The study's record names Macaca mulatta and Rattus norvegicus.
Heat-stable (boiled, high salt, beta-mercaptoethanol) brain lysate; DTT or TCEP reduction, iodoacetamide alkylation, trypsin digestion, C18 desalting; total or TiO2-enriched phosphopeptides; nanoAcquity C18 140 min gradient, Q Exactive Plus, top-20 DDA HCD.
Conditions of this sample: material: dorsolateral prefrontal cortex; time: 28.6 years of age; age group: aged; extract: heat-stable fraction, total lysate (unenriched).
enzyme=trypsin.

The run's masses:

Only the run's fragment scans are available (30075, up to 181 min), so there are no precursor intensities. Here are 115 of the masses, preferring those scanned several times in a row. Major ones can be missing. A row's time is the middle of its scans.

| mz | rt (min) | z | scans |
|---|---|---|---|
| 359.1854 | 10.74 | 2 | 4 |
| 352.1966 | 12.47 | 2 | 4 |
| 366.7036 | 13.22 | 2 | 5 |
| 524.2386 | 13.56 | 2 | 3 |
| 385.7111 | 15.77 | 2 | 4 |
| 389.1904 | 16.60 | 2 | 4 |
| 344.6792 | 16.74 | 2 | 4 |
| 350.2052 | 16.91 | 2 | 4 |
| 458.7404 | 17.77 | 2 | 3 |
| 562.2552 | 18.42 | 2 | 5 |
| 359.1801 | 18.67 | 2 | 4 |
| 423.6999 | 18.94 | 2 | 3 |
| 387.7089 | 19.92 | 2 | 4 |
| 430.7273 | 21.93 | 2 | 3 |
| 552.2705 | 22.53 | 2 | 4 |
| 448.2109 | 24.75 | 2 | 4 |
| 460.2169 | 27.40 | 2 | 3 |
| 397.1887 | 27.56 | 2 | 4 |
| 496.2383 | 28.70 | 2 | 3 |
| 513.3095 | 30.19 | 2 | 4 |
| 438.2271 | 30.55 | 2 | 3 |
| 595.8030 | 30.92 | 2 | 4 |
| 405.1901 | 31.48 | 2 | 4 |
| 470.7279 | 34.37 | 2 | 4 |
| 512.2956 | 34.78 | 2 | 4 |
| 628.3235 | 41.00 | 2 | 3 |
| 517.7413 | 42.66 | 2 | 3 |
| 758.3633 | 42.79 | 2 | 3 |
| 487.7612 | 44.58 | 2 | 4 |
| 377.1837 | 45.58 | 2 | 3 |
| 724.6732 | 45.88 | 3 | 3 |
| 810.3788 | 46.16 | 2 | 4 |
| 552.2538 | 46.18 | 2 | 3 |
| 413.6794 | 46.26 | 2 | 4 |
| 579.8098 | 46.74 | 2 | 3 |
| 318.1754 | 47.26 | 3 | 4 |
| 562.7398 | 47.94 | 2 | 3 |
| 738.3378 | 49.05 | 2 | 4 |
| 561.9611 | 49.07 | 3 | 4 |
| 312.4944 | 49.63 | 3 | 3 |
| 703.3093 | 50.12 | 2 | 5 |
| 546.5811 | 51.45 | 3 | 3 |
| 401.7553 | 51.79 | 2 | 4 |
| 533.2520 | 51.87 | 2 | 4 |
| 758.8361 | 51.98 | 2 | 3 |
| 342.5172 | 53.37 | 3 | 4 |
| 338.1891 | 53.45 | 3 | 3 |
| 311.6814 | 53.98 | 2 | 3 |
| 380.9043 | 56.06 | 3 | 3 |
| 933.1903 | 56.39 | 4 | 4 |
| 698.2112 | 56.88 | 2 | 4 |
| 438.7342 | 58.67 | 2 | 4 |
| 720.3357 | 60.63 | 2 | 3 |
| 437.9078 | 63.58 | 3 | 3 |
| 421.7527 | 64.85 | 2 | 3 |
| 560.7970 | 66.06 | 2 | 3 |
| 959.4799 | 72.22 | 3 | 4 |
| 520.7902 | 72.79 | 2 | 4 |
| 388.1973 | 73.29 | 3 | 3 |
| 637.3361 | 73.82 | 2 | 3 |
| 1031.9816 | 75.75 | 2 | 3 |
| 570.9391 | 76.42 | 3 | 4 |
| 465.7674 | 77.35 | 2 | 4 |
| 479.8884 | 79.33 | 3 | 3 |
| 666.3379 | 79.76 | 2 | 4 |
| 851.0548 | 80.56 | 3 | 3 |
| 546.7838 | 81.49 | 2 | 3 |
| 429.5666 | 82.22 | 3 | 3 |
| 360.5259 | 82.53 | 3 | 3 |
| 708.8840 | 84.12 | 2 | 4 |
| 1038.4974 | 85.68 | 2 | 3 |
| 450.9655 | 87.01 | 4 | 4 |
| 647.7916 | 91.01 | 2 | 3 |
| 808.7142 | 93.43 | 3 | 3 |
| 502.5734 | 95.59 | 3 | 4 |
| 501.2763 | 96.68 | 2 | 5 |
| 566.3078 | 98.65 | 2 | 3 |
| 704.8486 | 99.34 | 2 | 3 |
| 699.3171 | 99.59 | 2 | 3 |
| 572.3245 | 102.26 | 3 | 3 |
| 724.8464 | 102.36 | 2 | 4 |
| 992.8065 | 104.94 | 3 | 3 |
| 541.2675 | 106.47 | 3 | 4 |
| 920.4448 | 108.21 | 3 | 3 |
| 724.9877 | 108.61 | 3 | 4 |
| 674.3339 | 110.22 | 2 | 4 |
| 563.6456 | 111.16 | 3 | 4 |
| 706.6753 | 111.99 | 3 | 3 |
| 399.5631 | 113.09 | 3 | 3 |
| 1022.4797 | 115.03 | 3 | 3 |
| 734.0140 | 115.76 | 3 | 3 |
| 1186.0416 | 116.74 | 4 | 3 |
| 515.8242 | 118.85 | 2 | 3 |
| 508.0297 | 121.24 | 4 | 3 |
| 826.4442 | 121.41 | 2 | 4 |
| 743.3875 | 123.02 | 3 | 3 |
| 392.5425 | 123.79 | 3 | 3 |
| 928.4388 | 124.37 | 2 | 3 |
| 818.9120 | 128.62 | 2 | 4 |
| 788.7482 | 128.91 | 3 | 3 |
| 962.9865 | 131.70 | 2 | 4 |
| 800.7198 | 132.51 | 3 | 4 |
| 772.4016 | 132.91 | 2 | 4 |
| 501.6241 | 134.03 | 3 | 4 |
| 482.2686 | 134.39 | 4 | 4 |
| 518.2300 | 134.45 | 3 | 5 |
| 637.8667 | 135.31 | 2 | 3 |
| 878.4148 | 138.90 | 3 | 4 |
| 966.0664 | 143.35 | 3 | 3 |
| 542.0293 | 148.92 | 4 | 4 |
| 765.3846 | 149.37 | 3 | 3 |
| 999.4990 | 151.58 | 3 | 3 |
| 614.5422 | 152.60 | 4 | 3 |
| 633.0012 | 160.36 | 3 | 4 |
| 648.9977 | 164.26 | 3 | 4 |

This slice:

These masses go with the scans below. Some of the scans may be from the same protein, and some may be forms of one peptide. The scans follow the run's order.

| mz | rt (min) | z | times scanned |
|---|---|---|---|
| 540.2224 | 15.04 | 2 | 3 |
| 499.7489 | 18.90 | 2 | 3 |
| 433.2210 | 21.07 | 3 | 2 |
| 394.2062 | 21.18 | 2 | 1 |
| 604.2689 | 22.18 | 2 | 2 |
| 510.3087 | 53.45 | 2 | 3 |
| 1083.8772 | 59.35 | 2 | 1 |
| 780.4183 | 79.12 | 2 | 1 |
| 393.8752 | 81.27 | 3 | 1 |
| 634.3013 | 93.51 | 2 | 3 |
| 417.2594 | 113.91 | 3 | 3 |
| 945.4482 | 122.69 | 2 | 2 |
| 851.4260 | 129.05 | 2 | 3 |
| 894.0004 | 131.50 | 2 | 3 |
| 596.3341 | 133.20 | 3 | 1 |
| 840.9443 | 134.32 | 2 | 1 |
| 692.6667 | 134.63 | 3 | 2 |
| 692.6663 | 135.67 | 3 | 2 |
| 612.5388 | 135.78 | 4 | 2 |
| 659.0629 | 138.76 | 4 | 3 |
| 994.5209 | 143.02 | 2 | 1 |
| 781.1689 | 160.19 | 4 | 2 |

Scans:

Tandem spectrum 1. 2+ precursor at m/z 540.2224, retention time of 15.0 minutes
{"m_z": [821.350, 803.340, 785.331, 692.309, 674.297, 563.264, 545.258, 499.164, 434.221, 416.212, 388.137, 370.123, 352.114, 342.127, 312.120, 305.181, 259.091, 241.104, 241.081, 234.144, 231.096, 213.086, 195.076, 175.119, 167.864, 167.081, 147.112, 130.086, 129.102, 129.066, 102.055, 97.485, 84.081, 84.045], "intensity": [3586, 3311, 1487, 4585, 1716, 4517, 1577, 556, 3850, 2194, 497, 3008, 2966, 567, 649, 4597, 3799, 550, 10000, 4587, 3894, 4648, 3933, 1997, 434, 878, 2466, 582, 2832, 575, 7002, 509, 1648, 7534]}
Putative peptide: EEEEEEASK
Certainty: 99%
Source protein: Vimentin (INA, F7DY27)
Explained peaks:
147.11 → y1
234.14 → y2
305.18 → y3
434.22 → y4
563.26 → y5
692.31 → y6
821.35 → y7
259.09 → b2
388.14 → b3
129.10 → y1-H2O
130.09 → y1-NH3
416.21 → y4-H2O
545.26 → y5-H2O
674.30 → y6-H2O
803.34 → y7-H2O
241.08 → b2-H2O
370.12 → b3-H2O
499.16 → b4-H2O
102.06 → a1
231.10 → a2
84.05 → immonium E-H2O
84.08 → immonium K-NH3

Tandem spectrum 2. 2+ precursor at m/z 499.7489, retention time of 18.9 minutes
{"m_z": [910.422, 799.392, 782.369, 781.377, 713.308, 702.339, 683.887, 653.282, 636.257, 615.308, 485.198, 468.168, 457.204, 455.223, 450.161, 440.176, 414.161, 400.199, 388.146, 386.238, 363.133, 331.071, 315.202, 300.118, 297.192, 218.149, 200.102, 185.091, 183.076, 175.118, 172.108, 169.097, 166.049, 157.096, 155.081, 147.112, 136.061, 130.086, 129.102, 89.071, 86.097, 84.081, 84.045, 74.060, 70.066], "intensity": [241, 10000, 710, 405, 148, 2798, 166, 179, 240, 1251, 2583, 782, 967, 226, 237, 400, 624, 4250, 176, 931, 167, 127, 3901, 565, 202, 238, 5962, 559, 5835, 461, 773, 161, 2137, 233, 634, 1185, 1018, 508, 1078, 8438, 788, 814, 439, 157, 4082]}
Putative peptide: AQPSDNAPAK
Certainty: 99%
Source protein: Myc box-dependent-interacting protein 1 (EGK_05768, G7NB43)
Explained peaks:
147.11 → y1
218.15 → y2
315.20 → y3
386.24 → y4
615.31 → y6
702.34 → y7
799.39 → y8
400.20 → y8 2+
200.10 → b2
129.10 → y1-H2O
130.09 → y1-NH3
297.19 → y3-H2O
781.38 → y8-H2O
782.37 → y8-NH3
910.42 → y9-NH3
455.22 → y9-H2O 2+
183.08 → b2-NH3
172.11 → a2
157.10 → int PS-CO
169.10 → int AP
185.09 → int PS
300.12 → int PSD
388.15 → int SDNA
414.16 → int PSDN
485.20 → int PSDNA
70.07 → immonium P
84.05 → immonium Q-NH3
84.08 → immonium K-NH3

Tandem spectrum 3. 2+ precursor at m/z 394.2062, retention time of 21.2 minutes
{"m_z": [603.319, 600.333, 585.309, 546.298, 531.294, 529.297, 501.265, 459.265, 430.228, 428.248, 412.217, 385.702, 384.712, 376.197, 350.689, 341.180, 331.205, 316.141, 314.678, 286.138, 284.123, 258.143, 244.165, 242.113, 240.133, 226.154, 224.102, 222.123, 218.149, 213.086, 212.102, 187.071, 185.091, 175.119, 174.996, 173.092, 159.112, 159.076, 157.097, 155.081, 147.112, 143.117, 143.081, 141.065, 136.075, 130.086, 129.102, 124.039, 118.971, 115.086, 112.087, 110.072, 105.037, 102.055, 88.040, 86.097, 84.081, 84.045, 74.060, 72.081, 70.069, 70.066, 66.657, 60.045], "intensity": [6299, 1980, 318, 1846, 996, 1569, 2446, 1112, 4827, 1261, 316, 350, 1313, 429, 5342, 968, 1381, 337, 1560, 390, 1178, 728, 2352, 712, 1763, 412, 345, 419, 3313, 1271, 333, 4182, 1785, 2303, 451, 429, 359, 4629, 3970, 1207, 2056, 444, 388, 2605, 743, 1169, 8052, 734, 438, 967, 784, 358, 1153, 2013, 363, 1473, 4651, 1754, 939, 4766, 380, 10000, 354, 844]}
Putative peptide: SPGSQGVR
Certainty: 99%
Source protein: NADH dehydrogenase [ubiquinone] 1 alpha subcomplex subunit 2 (NDUFA2, H9EV74)
Explained peaks:
175.12 → y1
331.21 → y3
459.27 → y4
546.30 → y5
603.32 → y6
350.69 → y7 2+
185.09 → b2
242.11 → b3
585.31 → y6-H2O
224.10 → b3-H2O
60.05 → a1
157.10 → a2
70.07 → immonium P
72.08 → immonium V
84.05 → immonium Q-NH3
112.09 → immonium R-NH3

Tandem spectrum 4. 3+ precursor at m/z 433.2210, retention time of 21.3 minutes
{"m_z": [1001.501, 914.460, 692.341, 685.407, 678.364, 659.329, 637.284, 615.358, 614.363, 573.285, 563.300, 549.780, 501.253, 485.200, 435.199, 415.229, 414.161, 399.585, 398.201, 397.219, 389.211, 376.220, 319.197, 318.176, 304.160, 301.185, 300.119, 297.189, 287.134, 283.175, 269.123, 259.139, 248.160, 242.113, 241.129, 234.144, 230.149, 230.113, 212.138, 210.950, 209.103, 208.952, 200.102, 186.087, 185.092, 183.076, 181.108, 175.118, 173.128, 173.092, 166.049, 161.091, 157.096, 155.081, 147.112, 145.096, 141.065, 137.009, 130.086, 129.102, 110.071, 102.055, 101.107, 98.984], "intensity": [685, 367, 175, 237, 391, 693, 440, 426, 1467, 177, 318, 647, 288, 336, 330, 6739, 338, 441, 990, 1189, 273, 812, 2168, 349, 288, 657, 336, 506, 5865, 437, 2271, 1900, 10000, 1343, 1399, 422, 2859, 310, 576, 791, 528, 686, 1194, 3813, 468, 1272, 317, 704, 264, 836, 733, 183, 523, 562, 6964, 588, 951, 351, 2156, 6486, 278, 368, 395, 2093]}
Compared with scan 2, the neutral mass is about 299.16 Da heavier. Shared peaks include that scan's b2 and y1. Moved by the same mass, divided by the ion's charge: scan 2's y3 to 614.36 (y6 here), y4 to 685.41 (y7 here), y6 to 914.46 (y9 here), y7 to 1001.50 (y10 here), y8 2+ to 549.78 (y11 2+ here).
Putative peptide: AQPSDNAPAKGNK
Certainty: 99%
Source protein: Myc box-dependent-interacting protein 1 (EGK_05768, G7NB43)
Explained peaks:
147.11 → y1
318.18 → y3
614.36 → y6
685.41 → y7
914.46 → y9
1001.50 → y10
501.25 → y10 2+
549.78 → y11 2+
200.10 → b2
129.10 → y1-H2O
130.09 → y1-NH3
183.08 → b2-NH3
101.11 → immonium K

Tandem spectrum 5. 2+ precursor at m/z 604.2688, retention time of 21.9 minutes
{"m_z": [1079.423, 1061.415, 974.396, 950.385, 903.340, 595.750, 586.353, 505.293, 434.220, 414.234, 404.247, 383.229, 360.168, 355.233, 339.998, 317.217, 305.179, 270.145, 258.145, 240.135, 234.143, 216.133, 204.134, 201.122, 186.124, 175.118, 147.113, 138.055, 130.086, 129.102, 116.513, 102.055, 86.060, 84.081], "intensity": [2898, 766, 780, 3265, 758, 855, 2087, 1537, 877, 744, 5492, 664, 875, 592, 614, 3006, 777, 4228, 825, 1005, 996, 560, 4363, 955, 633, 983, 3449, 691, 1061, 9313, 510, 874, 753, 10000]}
Compared with scan 1, this peptide measures about 128.09 Da heavier. The peaks in common include scan 1's y1, y2, y3 and y4.
Putative peptide: KEEEEEEASK
Certainty: 99%
Source protein: Vimentin (INA, F7DY27)
Explained peaks:
147.11 → y1
234.14 → y2
305.18 → y3
434.22 → y4
950.39 → y8
1079.42 → y9
258.15 → b2
903.34 → b7
974.40 → b8
1061.42 → b9
129.10 → y1-H2O
130.09 → y1-NH3
216.13 → y2-H2O
240.14 → b2-H2O
595.75 → p-NH3 2+
84.08 → immonium K-NH3
102.06 → immonium E

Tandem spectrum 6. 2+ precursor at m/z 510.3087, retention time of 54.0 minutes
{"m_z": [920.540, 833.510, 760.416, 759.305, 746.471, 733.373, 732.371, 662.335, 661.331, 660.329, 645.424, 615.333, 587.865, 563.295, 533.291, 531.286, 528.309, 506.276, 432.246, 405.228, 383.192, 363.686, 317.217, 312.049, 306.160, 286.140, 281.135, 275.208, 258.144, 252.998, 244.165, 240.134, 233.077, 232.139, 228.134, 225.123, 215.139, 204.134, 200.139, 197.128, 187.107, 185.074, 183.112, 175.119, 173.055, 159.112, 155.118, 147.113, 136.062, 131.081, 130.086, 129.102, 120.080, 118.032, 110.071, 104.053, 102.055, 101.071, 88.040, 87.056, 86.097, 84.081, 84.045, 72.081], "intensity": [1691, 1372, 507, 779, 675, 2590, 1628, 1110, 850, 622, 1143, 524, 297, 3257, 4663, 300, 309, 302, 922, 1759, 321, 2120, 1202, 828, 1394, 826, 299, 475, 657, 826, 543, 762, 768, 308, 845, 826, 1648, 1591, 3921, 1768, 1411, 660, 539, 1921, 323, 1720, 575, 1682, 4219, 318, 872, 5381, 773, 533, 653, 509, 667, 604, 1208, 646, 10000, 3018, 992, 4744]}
Putative peptide: VSSTGLSLKK
Certainty: 99%
Source protein: Vimentin (INA, F7DY27)
Explained peaks:
147.11 → y1
275.21 → y2
645.42 → y6
746.47 → y7
833.51 → y8
920.54 → y9
187.11 → b2
129.10 → y1-H2O
130.09 → y1-NH3
159.11 → a2
240.13 → int GLS-H2O
258.14 → int GLS
72.08 → immonium V
84.08 → immonium K-NH3
86.10 → immonium L/I

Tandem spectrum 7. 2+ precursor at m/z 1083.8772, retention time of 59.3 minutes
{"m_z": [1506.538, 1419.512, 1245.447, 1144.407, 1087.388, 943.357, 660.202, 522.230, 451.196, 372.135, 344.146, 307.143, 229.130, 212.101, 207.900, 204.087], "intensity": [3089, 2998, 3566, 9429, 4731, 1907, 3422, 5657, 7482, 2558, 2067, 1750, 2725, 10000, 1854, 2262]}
Putative peptide: M(+15.99)DPNC(+57.02)SC(+57.02)AAGGSC(+57.02)TC(+57.02)AGSC(+57.02)K
Certainty: 90%
Source protein: a variant or close relative of Metallothionein (EGK_02835, A0A8J8XCC6)
Explained peaks:
307.14 → y2
451.20 → y4
522.23 → y5
943.36 → y8
1087.39 → y10
1144.41 → y11
212.10 → int PN
372.14 → int PNC(+57.02)

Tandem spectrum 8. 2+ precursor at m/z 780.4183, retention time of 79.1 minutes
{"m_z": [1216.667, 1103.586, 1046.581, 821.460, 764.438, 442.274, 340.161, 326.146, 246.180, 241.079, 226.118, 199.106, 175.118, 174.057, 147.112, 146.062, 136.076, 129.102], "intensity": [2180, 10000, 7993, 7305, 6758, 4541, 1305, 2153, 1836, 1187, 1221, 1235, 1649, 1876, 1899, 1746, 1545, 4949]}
Putative peptide: GSAGALGPQGPPGAPGIR
Certainty: 90%
Source protein: Collagen type IX alpha 3 chain (COL9A3, A0A5F7ZM57)
Explained peaks:
175.12 → y1
442.27 → y4
764.44 → y8
821.46 → y9
1046.58 → y11
1103.59 → y12
1216.67 → y13
326.15 → b5-H2O
226.12 → int PQ
340.16 → int GPQG

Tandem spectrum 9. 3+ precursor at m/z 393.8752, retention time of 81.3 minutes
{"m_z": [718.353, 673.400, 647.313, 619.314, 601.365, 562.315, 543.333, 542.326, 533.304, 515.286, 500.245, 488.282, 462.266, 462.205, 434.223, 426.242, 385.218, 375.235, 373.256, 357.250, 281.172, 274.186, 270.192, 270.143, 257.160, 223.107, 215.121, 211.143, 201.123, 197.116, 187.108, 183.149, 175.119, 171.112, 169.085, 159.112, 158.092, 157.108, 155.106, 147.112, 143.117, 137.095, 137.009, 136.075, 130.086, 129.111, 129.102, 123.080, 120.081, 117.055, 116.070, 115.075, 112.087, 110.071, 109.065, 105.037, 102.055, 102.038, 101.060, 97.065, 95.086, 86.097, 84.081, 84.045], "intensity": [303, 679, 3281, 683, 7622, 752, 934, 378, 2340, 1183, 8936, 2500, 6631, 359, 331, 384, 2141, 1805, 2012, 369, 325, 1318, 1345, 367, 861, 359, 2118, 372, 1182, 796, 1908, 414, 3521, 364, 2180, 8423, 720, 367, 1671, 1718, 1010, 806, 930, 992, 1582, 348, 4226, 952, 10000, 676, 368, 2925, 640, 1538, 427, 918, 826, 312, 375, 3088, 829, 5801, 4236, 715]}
Putative peptide: RLN(+0.98)DFASTVR
Certainty: 99%
Source protein: Cytochrome c oxidase subunit 5A, mitochondrial (COX5A, Q53CF8)
Explained peaks:
175.12 → y1
274.19 → y2
375.24 → y3
462.27 → y4
533.30 → y5
270.19 → b2
385.22 → b3
500.25 → b4
647.31 → b5
718.35 → b6
157.11 → y1-H2O
158.09 → y1-NH3
257.16 → y2-NH3
129.11 → a1
201.12 → int TV
86.10 → immonium L/I
112.09 → immonium R-NH3
120.08 → immonium F

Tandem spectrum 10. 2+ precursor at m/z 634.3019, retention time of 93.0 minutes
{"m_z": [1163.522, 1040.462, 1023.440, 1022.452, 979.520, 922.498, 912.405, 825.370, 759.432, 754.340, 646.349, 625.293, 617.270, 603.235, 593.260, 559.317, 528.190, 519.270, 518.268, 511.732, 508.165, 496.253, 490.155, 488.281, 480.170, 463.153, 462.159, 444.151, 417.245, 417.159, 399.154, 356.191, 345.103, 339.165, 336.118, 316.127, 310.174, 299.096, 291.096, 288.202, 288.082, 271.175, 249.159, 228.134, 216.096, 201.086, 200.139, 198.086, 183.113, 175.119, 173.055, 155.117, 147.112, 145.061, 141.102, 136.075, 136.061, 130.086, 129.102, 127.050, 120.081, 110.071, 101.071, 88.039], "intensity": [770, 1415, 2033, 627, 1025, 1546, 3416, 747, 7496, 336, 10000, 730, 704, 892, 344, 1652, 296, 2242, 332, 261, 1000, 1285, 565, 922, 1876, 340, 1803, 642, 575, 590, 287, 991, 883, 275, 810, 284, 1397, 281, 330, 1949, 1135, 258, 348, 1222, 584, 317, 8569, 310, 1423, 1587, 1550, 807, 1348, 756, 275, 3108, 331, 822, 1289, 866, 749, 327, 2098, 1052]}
Putative peptide: NLQSAEEWYK
Certainty: 99%
Source protein: Vimentin (INA, F7DY27)
Explained peaks:
147.11 → y1
310.17 → y2
496.25 → y3
625.29 → y4
754.34 → y5
825.37 → y6
912.41 → y7
1040.46 → y8
228.13 → b2
356.19 → b3
129.10 → y1-H2O
130.09 → y1-NH3
1022.45 → y8-H2O
1023.44 → y8-NH3
511.73 → y8-H2O 2+
339.17 → b3-NH3
200.14 → a2
417.16 → int SAEE
101.07 → immonium Q
136.08 → immonium Y

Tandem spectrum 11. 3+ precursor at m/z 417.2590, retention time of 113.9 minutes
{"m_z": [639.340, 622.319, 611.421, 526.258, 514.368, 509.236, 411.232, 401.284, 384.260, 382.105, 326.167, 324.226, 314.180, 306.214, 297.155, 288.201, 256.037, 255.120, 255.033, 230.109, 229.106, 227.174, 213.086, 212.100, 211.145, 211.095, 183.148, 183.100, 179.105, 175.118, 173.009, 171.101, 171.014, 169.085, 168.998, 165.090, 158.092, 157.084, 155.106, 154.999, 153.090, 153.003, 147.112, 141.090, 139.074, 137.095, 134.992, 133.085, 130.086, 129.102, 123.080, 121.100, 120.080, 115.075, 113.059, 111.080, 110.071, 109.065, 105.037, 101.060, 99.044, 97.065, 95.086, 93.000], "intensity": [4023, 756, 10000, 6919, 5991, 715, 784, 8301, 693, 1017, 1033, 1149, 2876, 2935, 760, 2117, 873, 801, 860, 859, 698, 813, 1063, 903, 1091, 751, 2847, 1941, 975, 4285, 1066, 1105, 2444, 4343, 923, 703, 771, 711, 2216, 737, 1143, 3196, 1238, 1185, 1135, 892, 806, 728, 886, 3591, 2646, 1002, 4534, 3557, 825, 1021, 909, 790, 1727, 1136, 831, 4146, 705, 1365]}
Putative peptide: KANPDLPILIR
Certainty: 99%
Source protein: NADH dehydrogenase [ubiquinone] 1 alpha subcomplex subunit 2 (NDUFA2, H9EV74)
Explained peaks:
175.12 → y1
288.20 → y2
401.28 → y3
514.37 → y4
611.42 → y5
306.21 → y5 2+
314.18 → b3
411.23 → b4
526.26 → b5
639.34 → b6
158.09 → y1-NH3
384.26 → y3-NH3
297.16 → b3-NH3
509.24 → b5-NH3
255.12 → b5-NH3 2+
622.32 → b6-NH3
212.10 → int NP
213.09 → int PD
227.17 → int IL
324.23 → int LPI
326.17 → int PDL

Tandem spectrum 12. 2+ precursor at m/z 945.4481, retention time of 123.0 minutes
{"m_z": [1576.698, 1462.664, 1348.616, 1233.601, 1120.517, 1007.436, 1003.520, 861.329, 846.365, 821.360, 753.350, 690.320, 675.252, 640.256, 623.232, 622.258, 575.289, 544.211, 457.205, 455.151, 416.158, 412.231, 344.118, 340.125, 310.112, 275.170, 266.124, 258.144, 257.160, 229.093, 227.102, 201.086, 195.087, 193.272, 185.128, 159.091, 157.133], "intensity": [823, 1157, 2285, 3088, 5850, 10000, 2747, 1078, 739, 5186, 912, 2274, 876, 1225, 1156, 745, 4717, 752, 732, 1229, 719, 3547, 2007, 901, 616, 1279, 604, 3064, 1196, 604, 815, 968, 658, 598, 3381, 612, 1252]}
Putative peptide: IAENNDLLWMDYHQK
Certainty: 99%
Source protein: Myc box-dependent-interacting protein 1 (EGK_05768, G7NB43)
Explained peaks:
275.17 → y2
412.23 → y3
575.29 → y4
690.32 → y5
821.36 → y6
1007.44 → y7
1120.52 → y8
1233.60 → y9
1348.62 → y10
1462.66 → y11
1576.70 → y12
185.13 → b2
257.16 → y2-H2O
258.14 → y2-NH3
640.26 → b6-NH3
753.35 → b7-NH3
157.13 → a2
201.09 → int AE
229.09 → int NN
266.12 → int HQ
344.12 → int NND
544.21 → int DYHQ
159.09 → immonium W

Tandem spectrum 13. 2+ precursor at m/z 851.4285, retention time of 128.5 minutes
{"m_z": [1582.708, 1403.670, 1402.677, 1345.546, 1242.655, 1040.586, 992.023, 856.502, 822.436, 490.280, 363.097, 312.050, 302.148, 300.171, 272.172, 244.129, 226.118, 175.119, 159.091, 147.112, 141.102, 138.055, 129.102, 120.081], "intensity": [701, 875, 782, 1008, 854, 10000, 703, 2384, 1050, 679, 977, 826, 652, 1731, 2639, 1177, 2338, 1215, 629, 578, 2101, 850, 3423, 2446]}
Putative peptide: IWC(+57.02)SDPSPGIVAFPR
Certainty: 99%
Source protein: Tyrosine-protein kinase receptor (NTRK2, F7DGW1)
Explained peaks:
175.12 → y1
272.17 → y2
490.28 → y4
856.50 → y8
1040.59 → y10
1242.66 → y12
1402.68 → y13
300.17 → b2
363.10 → int C(+57.02)SD
120.08 → immonium F
159.09 → immonium W
1403.67 → y13 isotope

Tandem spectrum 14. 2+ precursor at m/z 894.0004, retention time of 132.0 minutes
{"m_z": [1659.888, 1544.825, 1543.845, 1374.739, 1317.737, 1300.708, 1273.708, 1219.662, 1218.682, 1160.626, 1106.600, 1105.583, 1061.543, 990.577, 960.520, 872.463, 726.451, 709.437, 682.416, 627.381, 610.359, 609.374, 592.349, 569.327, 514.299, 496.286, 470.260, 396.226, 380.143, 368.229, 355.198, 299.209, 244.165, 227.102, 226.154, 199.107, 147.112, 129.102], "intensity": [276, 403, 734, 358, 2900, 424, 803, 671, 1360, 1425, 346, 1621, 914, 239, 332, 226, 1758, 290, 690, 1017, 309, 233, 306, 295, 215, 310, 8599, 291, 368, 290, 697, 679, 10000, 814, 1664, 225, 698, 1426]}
Putative peptide: KGINTLVTYDLVPEPK
Certainty: 99%
Source protein: Cytochrome c oxidase subunit 5A, mitochondrial (COX5A, Q53CF8)
Explained peaks:
147.11 → y1
244.17 → y2
470.26 → y4
569.33 → y5
682.42 → y6
960.52 → y8
1061.54 → y9
1160.63 → y10
1273.71 → y11
1374.74 → y12
299.21 → b3
514.30 → b5
627.38 → b6
726.45 → b7
990.58 → b9
1105.58 → b10
1218.68 → b11
1317.74 → b12
1543.85 → b14
129.10 → y1-H2O
226.15 → y2-H2O
355.20 → y3-H2O
396.23 → b4-NH3
496.29 → b5-H2O
609.37 → b6-H2O
610.36 → b6-NH3
709.44 → b7-NH3
1300.71 → b12-NH3
199.11 → int PE-CO
227.10 → int PE
380.14 → int TYD

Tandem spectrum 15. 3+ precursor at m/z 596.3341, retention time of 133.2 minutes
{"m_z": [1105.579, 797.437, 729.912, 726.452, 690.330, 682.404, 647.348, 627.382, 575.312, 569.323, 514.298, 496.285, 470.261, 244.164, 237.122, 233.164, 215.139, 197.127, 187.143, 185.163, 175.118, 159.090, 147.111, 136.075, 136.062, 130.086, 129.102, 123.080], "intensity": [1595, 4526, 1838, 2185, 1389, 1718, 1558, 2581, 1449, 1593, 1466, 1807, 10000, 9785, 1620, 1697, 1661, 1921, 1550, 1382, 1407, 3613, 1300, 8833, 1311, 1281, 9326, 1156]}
Same neutral mass as scan 14, in a different charge state. Shared peaks include scan 14's b6, b7, b10, y1, y2, y4, y5 and y6.
Putative peptide: KGINTLVTYDLVPEPK
Certainty: 99%
Source protein: Cytochrome c oxidase subunit 5A, mitochondrial (COX5A, Q53CF8)
Explained peaks:
147.11 → y1
244.16 → y2
470.26 → y4
569.32 → y5
682.40 → y6
797.44 → y7
514.30 → b5
627.38 → b6
726.45 → b7
1105.58 → b10
129.10 → y1-H2O
130.09 → y1-NH3
496.29 → b5-H2O
187.14 → int TL-CO
197.13 → int VP
215.14 → int TL
136.08 → immonium Y

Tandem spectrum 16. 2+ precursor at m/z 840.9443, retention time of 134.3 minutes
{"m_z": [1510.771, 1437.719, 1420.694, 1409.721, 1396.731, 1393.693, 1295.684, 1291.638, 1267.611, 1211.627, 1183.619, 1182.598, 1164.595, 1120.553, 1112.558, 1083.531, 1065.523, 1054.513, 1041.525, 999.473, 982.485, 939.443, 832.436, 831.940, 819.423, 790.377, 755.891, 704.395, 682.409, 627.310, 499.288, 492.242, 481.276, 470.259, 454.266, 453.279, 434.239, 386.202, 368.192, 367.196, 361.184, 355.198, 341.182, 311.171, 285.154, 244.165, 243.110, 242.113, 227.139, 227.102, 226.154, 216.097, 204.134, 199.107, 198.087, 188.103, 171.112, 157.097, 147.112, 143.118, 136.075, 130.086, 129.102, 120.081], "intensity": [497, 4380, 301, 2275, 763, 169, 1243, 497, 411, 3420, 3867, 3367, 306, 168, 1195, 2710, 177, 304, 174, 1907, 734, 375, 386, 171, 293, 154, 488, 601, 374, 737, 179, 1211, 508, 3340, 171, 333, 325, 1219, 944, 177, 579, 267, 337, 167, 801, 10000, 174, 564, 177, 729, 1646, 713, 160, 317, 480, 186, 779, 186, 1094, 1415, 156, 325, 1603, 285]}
Relative to scan 15, this peptide measures about 106.11 Da lighter. Recurring here: scan 15's y1, y2, y4 and y6. Shifted by that mass: scan 15's b10 to 999.47 (b9 here).
Putative peptide: GINTLVTYDLVPEPK plus a sodium ion in place of a proton (+21.982 Da), site not determined
Certainty: 90%
Source protein: Cytochrome c oxidase subunit 5A, mitochondrial (COX5A, Q53CF8)
Explained peaks:
147.11 → y1
244.17 → y2
470.26 → y4
682.41 → y6
819.42 → y7
982.49 → y8
1083.53 → y9
1182.60 → y10
1295.68 → y11
1396.73 → y12
1510.77 → y13
755.89 → y13 2+
171.11 → b2
285.15 → b3
386.20 → b4
499.29 → b5
999.47 → b9
1112.56 → b10
1211.63 → b11
1437.72 → b13
129.10 → y1-H2O
130.09 → y1-NH3
226.15 → y2-H2O
227.14 → y2-NH3
355.20 → y3-H2O
1065.52 → y9-H2O
1164.60 → y10-H2O
368.19 → b4-H2O
481.28 → b5-H2O
1420.69 → b13-NH3
143.12 → a2
1409.72 → a13
831.94 → p-H2O 2+
832.44 → p-NH3 2+
188.10 → int NT-CO
198.09 → int NT-H2O
199.11 → int PE-CO
216.10 → int NT
227.10 → int PE
136.08 → immonium Y

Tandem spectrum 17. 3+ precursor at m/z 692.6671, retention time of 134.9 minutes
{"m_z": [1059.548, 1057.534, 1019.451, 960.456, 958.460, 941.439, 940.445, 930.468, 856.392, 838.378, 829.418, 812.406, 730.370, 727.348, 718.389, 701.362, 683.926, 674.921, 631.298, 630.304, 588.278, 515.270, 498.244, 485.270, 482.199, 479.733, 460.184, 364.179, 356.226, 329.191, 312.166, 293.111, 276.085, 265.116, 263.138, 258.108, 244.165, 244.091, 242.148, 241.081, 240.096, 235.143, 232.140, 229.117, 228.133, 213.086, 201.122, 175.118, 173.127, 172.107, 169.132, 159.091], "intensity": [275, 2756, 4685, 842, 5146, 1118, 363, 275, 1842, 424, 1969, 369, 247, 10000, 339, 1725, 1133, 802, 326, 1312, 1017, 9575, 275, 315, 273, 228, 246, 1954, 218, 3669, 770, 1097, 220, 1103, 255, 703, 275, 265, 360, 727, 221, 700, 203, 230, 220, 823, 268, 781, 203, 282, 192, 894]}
Putative peptide: KLNECLQEVYEPDWPGR
Certainty: 99%
Source protein: Myc box-dependent-interacting protein 1 (EGK_05768, G7NB43)
Explained peaks:
175.12 → y1
232.14 → y2
329.19 → y3
515.27 → y4
630.30 → y5
727.35 → y6
364.18 → y6 2+
856.39 → y7
1019.45 → y8
356.23 → b3
485.27 → b4
588.28 → b5
701.36 → b6
829.42 → b7
958.46 → b8
479.73 → b8 2+
1057.53 → b9
312.17 → y3-NH3
498.24 → y4-NH3
838.38 → y7-H2O
940.45 → b8-H2O
941.44 → b8-NH3
930.47 → a8
201.12 → int EV-CO
213.09 → int PD
228.13 → int LN
229.12 → int EV
235.14 → int VY-CO
240.10 → int QE-H2O
242.15 → int LQ
244.09 → int NE
258.11 → int QE
263.14 → int VY
265.12 → int YE-CO
293.11 → int YE
460.18 → int LNEC
159.09 → immonium W

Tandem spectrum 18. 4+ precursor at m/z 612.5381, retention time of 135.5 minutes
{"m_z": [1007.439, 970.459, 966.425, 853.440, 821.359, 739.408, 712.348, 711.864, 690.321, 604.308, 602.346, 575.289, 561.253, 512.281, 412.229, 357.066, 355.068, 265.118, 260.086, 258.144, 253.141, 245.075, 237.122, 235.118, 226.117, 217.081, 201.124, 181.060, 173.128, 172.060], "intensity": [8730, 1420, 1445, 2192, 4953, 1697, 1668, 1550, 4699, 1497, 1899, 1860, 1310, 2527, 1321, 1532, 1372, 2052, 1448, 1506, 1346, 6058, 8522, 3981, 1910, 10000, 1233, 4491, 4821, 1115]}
Relative to scan 12, the neutral mass is about 557.24 Da heavier. Recurring here: that scan's y3, y4, y5, y6 and y7.
Putative peptide: DEANKIAENNDLLWMDYHQK
Certainty: 90%
Source protein: Myc box-dependent-interacting protein 1 (EGK_05768, G7NB43)
Explained peaks:
412.23 → y3
575.29 → y4
690.32 → y5
821.36 → y6
1007.44 → y7
245.08 → b2
258.14 → y2-NH3
217.08 → a2

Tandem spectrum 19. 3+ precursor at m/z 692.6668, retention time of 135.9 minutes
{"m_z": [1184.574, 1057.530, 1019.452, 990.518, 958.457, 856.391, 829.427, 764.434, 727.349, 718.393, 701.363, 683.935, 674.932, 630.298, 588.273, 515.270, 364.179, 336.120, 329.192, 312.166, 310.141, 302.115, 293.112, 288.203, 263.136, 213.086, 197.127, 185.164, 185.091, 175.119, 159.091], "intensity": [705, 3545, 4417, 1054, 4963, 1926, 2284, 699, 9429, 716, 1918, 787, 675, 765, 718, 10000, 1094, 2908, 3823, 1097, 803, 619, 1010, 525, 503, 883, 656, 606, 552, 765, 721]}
The same precursor as scan 17. The peaks in common include scan 17's y1, y3, y4, y5, y6, y6 2+, y7 and y8.
Putative peptide: KLNECLQEVYEPDWPGR
Certainty: 99%
Source protein: Myc box-dependent-interacting protein 1 (EGK_05768, G7NB43)
Explained peaks:
175.12 → y1
329.19 → y3
515.27 → y4
630.30 → y5
727.35 → y6
364.18 → y6 2+
856.39 → y7
1019.45 → y8
588.27 → b5
701.36 → b6
829.43 → b7
958.46 → b8
1057.53 → b9
312.17 → y3-NH3
185.09 → int PD-CO
213.09 → int PD
263.14 → int VY
293.11 → int YE
159.09 → immonium W

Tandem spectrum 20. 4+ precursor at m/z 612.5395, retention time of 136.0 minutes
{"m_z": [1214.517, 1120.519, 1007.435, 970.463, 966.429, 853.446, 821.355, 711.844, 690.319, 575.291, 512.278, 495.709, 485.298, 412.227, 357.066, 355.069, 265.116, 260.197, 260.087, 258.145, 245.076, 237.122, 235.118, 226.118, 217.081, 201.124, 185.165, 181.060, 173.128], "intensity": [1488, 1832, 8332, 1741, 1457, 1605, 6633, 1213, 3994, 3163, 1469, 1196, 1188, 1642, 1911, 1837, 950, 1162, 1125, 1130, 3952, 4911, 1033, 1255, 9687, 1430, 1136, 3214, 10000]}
Same precursor as scan 18. Shared peaks include that scan's b2, y3, y4, y5, y6 and y7.
Putative peptide: DEANKIAENNDLLWMDYHQK
Certainty: 90%
Source protein: Myc box-dependent-interacting protein 1 (EGK_05768, G7NB43)
Explained peaks:
412.23 → y3
575.29 → y4
690.32 → y5
821.36 → y6
1007.44 → y7
1120.52 → y8
245.08 → b2
1214.52 → b11
258.15 → y2-NH3
495.71 → y7-NH3 2+
711.84 → b13-H2O 2+
217.08 → a2

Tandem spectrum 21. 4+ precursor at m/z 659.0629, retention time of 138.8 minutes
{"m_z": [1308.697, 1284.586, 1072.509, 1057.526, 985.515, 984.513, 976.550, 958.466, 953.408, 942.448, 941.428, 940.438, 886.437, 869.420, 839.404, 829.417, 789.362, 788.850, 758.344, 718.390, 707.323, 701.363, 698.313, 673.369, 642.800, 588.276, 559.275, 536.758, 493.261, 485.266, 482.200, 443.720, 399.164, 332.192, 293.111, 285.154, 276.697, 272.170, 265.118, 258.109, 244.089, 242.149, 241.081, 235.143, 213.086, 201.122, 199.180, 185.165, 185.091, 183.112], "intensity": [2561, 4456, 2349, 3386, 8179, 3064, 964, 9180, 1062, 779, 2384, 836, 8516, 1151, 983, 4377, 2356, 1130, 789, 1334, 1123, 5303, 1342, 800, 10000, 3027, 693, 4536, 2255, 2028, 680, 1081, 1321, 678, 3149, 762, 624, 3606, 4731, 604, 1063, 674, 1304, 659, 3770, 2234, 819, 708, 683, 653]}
Against scan 17, the neutral mass is about 557.24 Da heavier. Shared peaks include that scan's b4, b5, b6, b7, b8 and b9. Moved by the same mass, divided by the ion's charge: that scan's y3 to 886.44 (y8 here), y4 to 1072.51 (y9 here), y6 to 1284.59 (y11 here), y6 2+ to 642.80 (y11 2+ here).
Putative peptide: KLNECLQEVYEPDWPGRDEANK
Certainty: 99%
Source protein: Myc box-dependent-interacting protein 1 (EGK_05768, G7NB43)
Explained peaks:
332.19 → y3
886.44 → y8
443.72 → y8 2+
1072.51 → y9
536.76 → y9 2+
1284.59 → y11
642.80 → y11 2+
707.32 → y12 2+
788.85 → y13 2+
485.27 → b4
588.28 → b5
701.36 → b6
829.42 → b7
958.47 → b8
1057.53 → b9
869.42 → y8-NH3
698.31 → y12-H2O 2+
940.44 → b8-H2O
941.43 → b8-NH3
673.37 → a6
185.09 → int PD-CO
213.09 → int PD
242.15 → int LQ
244.09 → int NE
258.11 → int QE
265.12 → int YE-CO
293.11 → int YE
399.16 → int PDW

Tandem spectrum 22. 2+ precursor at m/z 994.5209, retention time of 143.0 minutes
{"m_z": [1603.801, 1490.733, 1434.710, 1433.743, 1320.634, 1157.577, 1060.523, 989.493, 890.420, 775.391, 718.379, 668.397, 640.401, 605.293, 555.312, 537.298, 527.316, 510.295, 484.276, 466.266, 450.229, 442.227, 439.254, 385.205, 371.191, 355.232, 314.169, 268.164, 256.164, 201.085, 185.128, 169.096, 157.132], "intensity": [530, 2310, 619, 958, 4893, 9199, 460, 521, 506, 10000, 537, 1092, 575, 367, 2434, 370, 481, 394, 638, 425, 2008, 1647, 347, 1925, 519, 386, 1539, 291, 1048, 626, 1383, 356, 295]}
Putative peptide: AIAELGIYPAVDPLDSTSR
Certainty: 99%
Source protein: ATP synthase subunit beta (ATP5F1B, F6SIE0)
Explained peaks:
450.23 → y4
775.39 → y7
890.42 → y8
989.49 → y9
1060.52 → y10
1157.58 → y11
1320.63 → y12
1433.74 → y13
1490.73 → y14
1603.80 → y15
185.13 → b2
256.16 → b3
385.21 → b4
555.31 → b6
668.40 → b7
537.30 → b6-H2O
157.13 → a2
527.32 → a6
640.40 → a7
169.10 → int PA
201.09 → int AE
268.16 → int PAV
314.17 → int IAE
371.19 → int AELG

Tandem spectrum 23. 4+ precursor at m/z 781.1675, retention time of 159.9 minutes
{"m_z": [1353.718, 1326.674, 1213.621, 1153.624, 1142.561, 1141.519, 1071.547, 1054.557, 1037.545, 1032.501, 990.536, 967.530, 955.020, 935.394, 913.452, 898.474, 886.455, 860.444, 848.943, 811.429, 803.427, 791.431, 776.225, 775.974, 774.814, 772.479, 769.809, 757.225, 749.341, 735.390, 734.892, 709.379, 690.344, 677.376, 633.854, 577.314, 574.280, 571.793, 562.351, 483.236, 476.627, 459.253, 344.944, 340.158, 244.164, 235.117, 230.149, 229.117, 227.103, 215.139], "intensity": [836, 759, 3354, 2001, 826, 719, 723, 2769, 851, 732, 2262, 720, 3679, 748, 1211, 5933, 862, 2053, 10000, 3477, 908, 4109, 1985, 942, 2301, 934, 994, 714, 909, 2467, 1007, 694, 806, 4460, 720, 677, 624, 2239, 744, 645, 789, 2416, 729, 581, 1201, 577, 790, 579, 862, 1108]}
Putative peptide: KTPESFLGPNAALVDLDSLVSRPGPTPSGAK
Certainty: 99%
Source protein: Epsin 1 (EPN1, A0A1D5RGX9)
Explained peaks:
459.25 → y5
811.43 → y9
967.53 → y10
1054.56 → y11
1153.62 → y12
577.31 → y12 2+
633.85 → y13 2+
677.38 → y14 2+
734.89 → y15 2+
791.43 → y16 2+
848.94 → y17 2+
898.47 → y18 2+
955.02 → y19 2+
990.54 → y20 2+
230.15 → b2
690.34 → b6
803.43 → b7
860.44 → b8
1071.55 → b10
571.79 → b11 2+
1213.62 → b12
1037.55 → y11-NH3
227.10 → int PE
229.12 → int DL
340.16 → int GPNA

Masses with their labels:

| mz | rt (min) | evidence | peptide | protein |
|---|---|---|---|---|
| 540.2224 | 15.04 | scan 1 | EEEEEEASK | INA |
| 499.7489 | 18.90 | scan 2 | AQPSDNAPAK | Myc box-dependent-interacting protein 1 (G7NB43) |
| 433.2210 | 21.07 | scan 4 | AQPSDNAPAKGNK | Myc box-dependent-interacting protein 1 (G7NB43) |
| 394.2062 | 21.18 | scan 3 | SPGSQGVR | NDUFA2 |
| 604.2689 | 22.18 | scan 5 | KEEEEEEASK | INA |
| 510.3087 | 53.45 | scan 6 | VSSTGLSLKK | INA |
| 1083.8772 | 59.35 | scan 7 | M(+15.99)DPNC(+57.02)SC(+57.02)AAGGSC(+57.02)TC(+57.02)AGSC(+57.02)K | a variant or close relative of Metallothionein (A0A8J8XCC6) |
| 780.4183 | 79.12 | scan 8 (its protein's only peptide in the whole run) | GSAGALGPQGPPGAPGIR | COL9A3 (rests on one peptide) |
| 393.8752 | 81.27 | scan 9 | RLN(+0.98)DFASTVR | COX5A |
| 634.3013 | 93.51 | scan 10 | NLQSAEEWYK | INA |
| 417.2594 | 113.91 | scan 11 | KANPDLPILIR | NDUFA2 |
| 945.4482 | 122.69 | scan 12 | IAENNDLLWMDYHQK | Myc box-dependent-interacting protein 1 (G7NB43) |
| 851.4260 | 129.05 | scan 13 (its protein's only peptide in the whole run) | IWC(+57.02)SDPSPGIVAFPR | NTRK2 (rests on one peptide) |
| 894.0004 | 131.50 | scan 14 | KGINTLVTYDLVPEPK | COX5A |
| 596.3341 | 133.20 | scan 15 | KGINTLVTYDLVPEPK | COX5A |
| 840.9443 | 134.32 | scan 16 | GINTLVTYDLVPEPK with a sodium ion in place of a proton (+21.982 Da) (unlocalised) | COX5A |
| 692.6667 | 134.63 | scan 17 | KLNECLQEVYEPDWPGR | Myc box-dependent-interacting protein 1 (G7NB43) |
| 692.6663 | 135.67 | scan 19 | KLNECLQEVYEPDWPGR | Myc box-dependent-interacting protein 1 (G7NB43) |
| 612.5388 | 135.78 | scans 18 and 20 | DEANKIAENNDLLWMDYHQK | Myc box-dependent-interacting protein 1 (G7NB43) |
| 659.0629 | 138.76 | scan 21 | KLNECLQEVYEPDWPGRDEANK | Myc box-dependent-interacting protein 1 (G7NB43) |
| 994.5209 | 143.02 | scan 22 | AIAELGIYPAVDPLDSTSR | ATP5F1B |
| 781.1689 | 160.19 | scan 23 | KTPESFLGPNAALVDLDSLVSRPGPTPSGAK | EPN1 |

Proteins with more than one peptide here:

- Scans 1, 5, 6 and 10: 4 peptides of Vimentin (INA, F7DY27). These scans cover residues 279-288 and 439-457 of its 499 residues.
- Scans 2, 4, 12, 17, 18, 19, 20 and 21: 6 peptides of Myc box-dependent-interacting protein 1 (EGK_05768, G7NB43). These scans cover residues 81-117 and 283-295 of its 593 residues.
- Scans 3 and 11: 2 peptides of NADH dehydrogenase [ubiquinone] 1 alpha subcomplex subunit 2 (NDUFA2, H9EV74). These scans cover residues 27-34 and 46-56 of its 99 residues.
- Scans 9, 14, 15 and 16: 3 peptides of Cytochrome c oxidase subunit 5A, mitochondrial (COX5A, Q53CF8). These scans cover residues 72-87 and 98-107 of its 150 residues.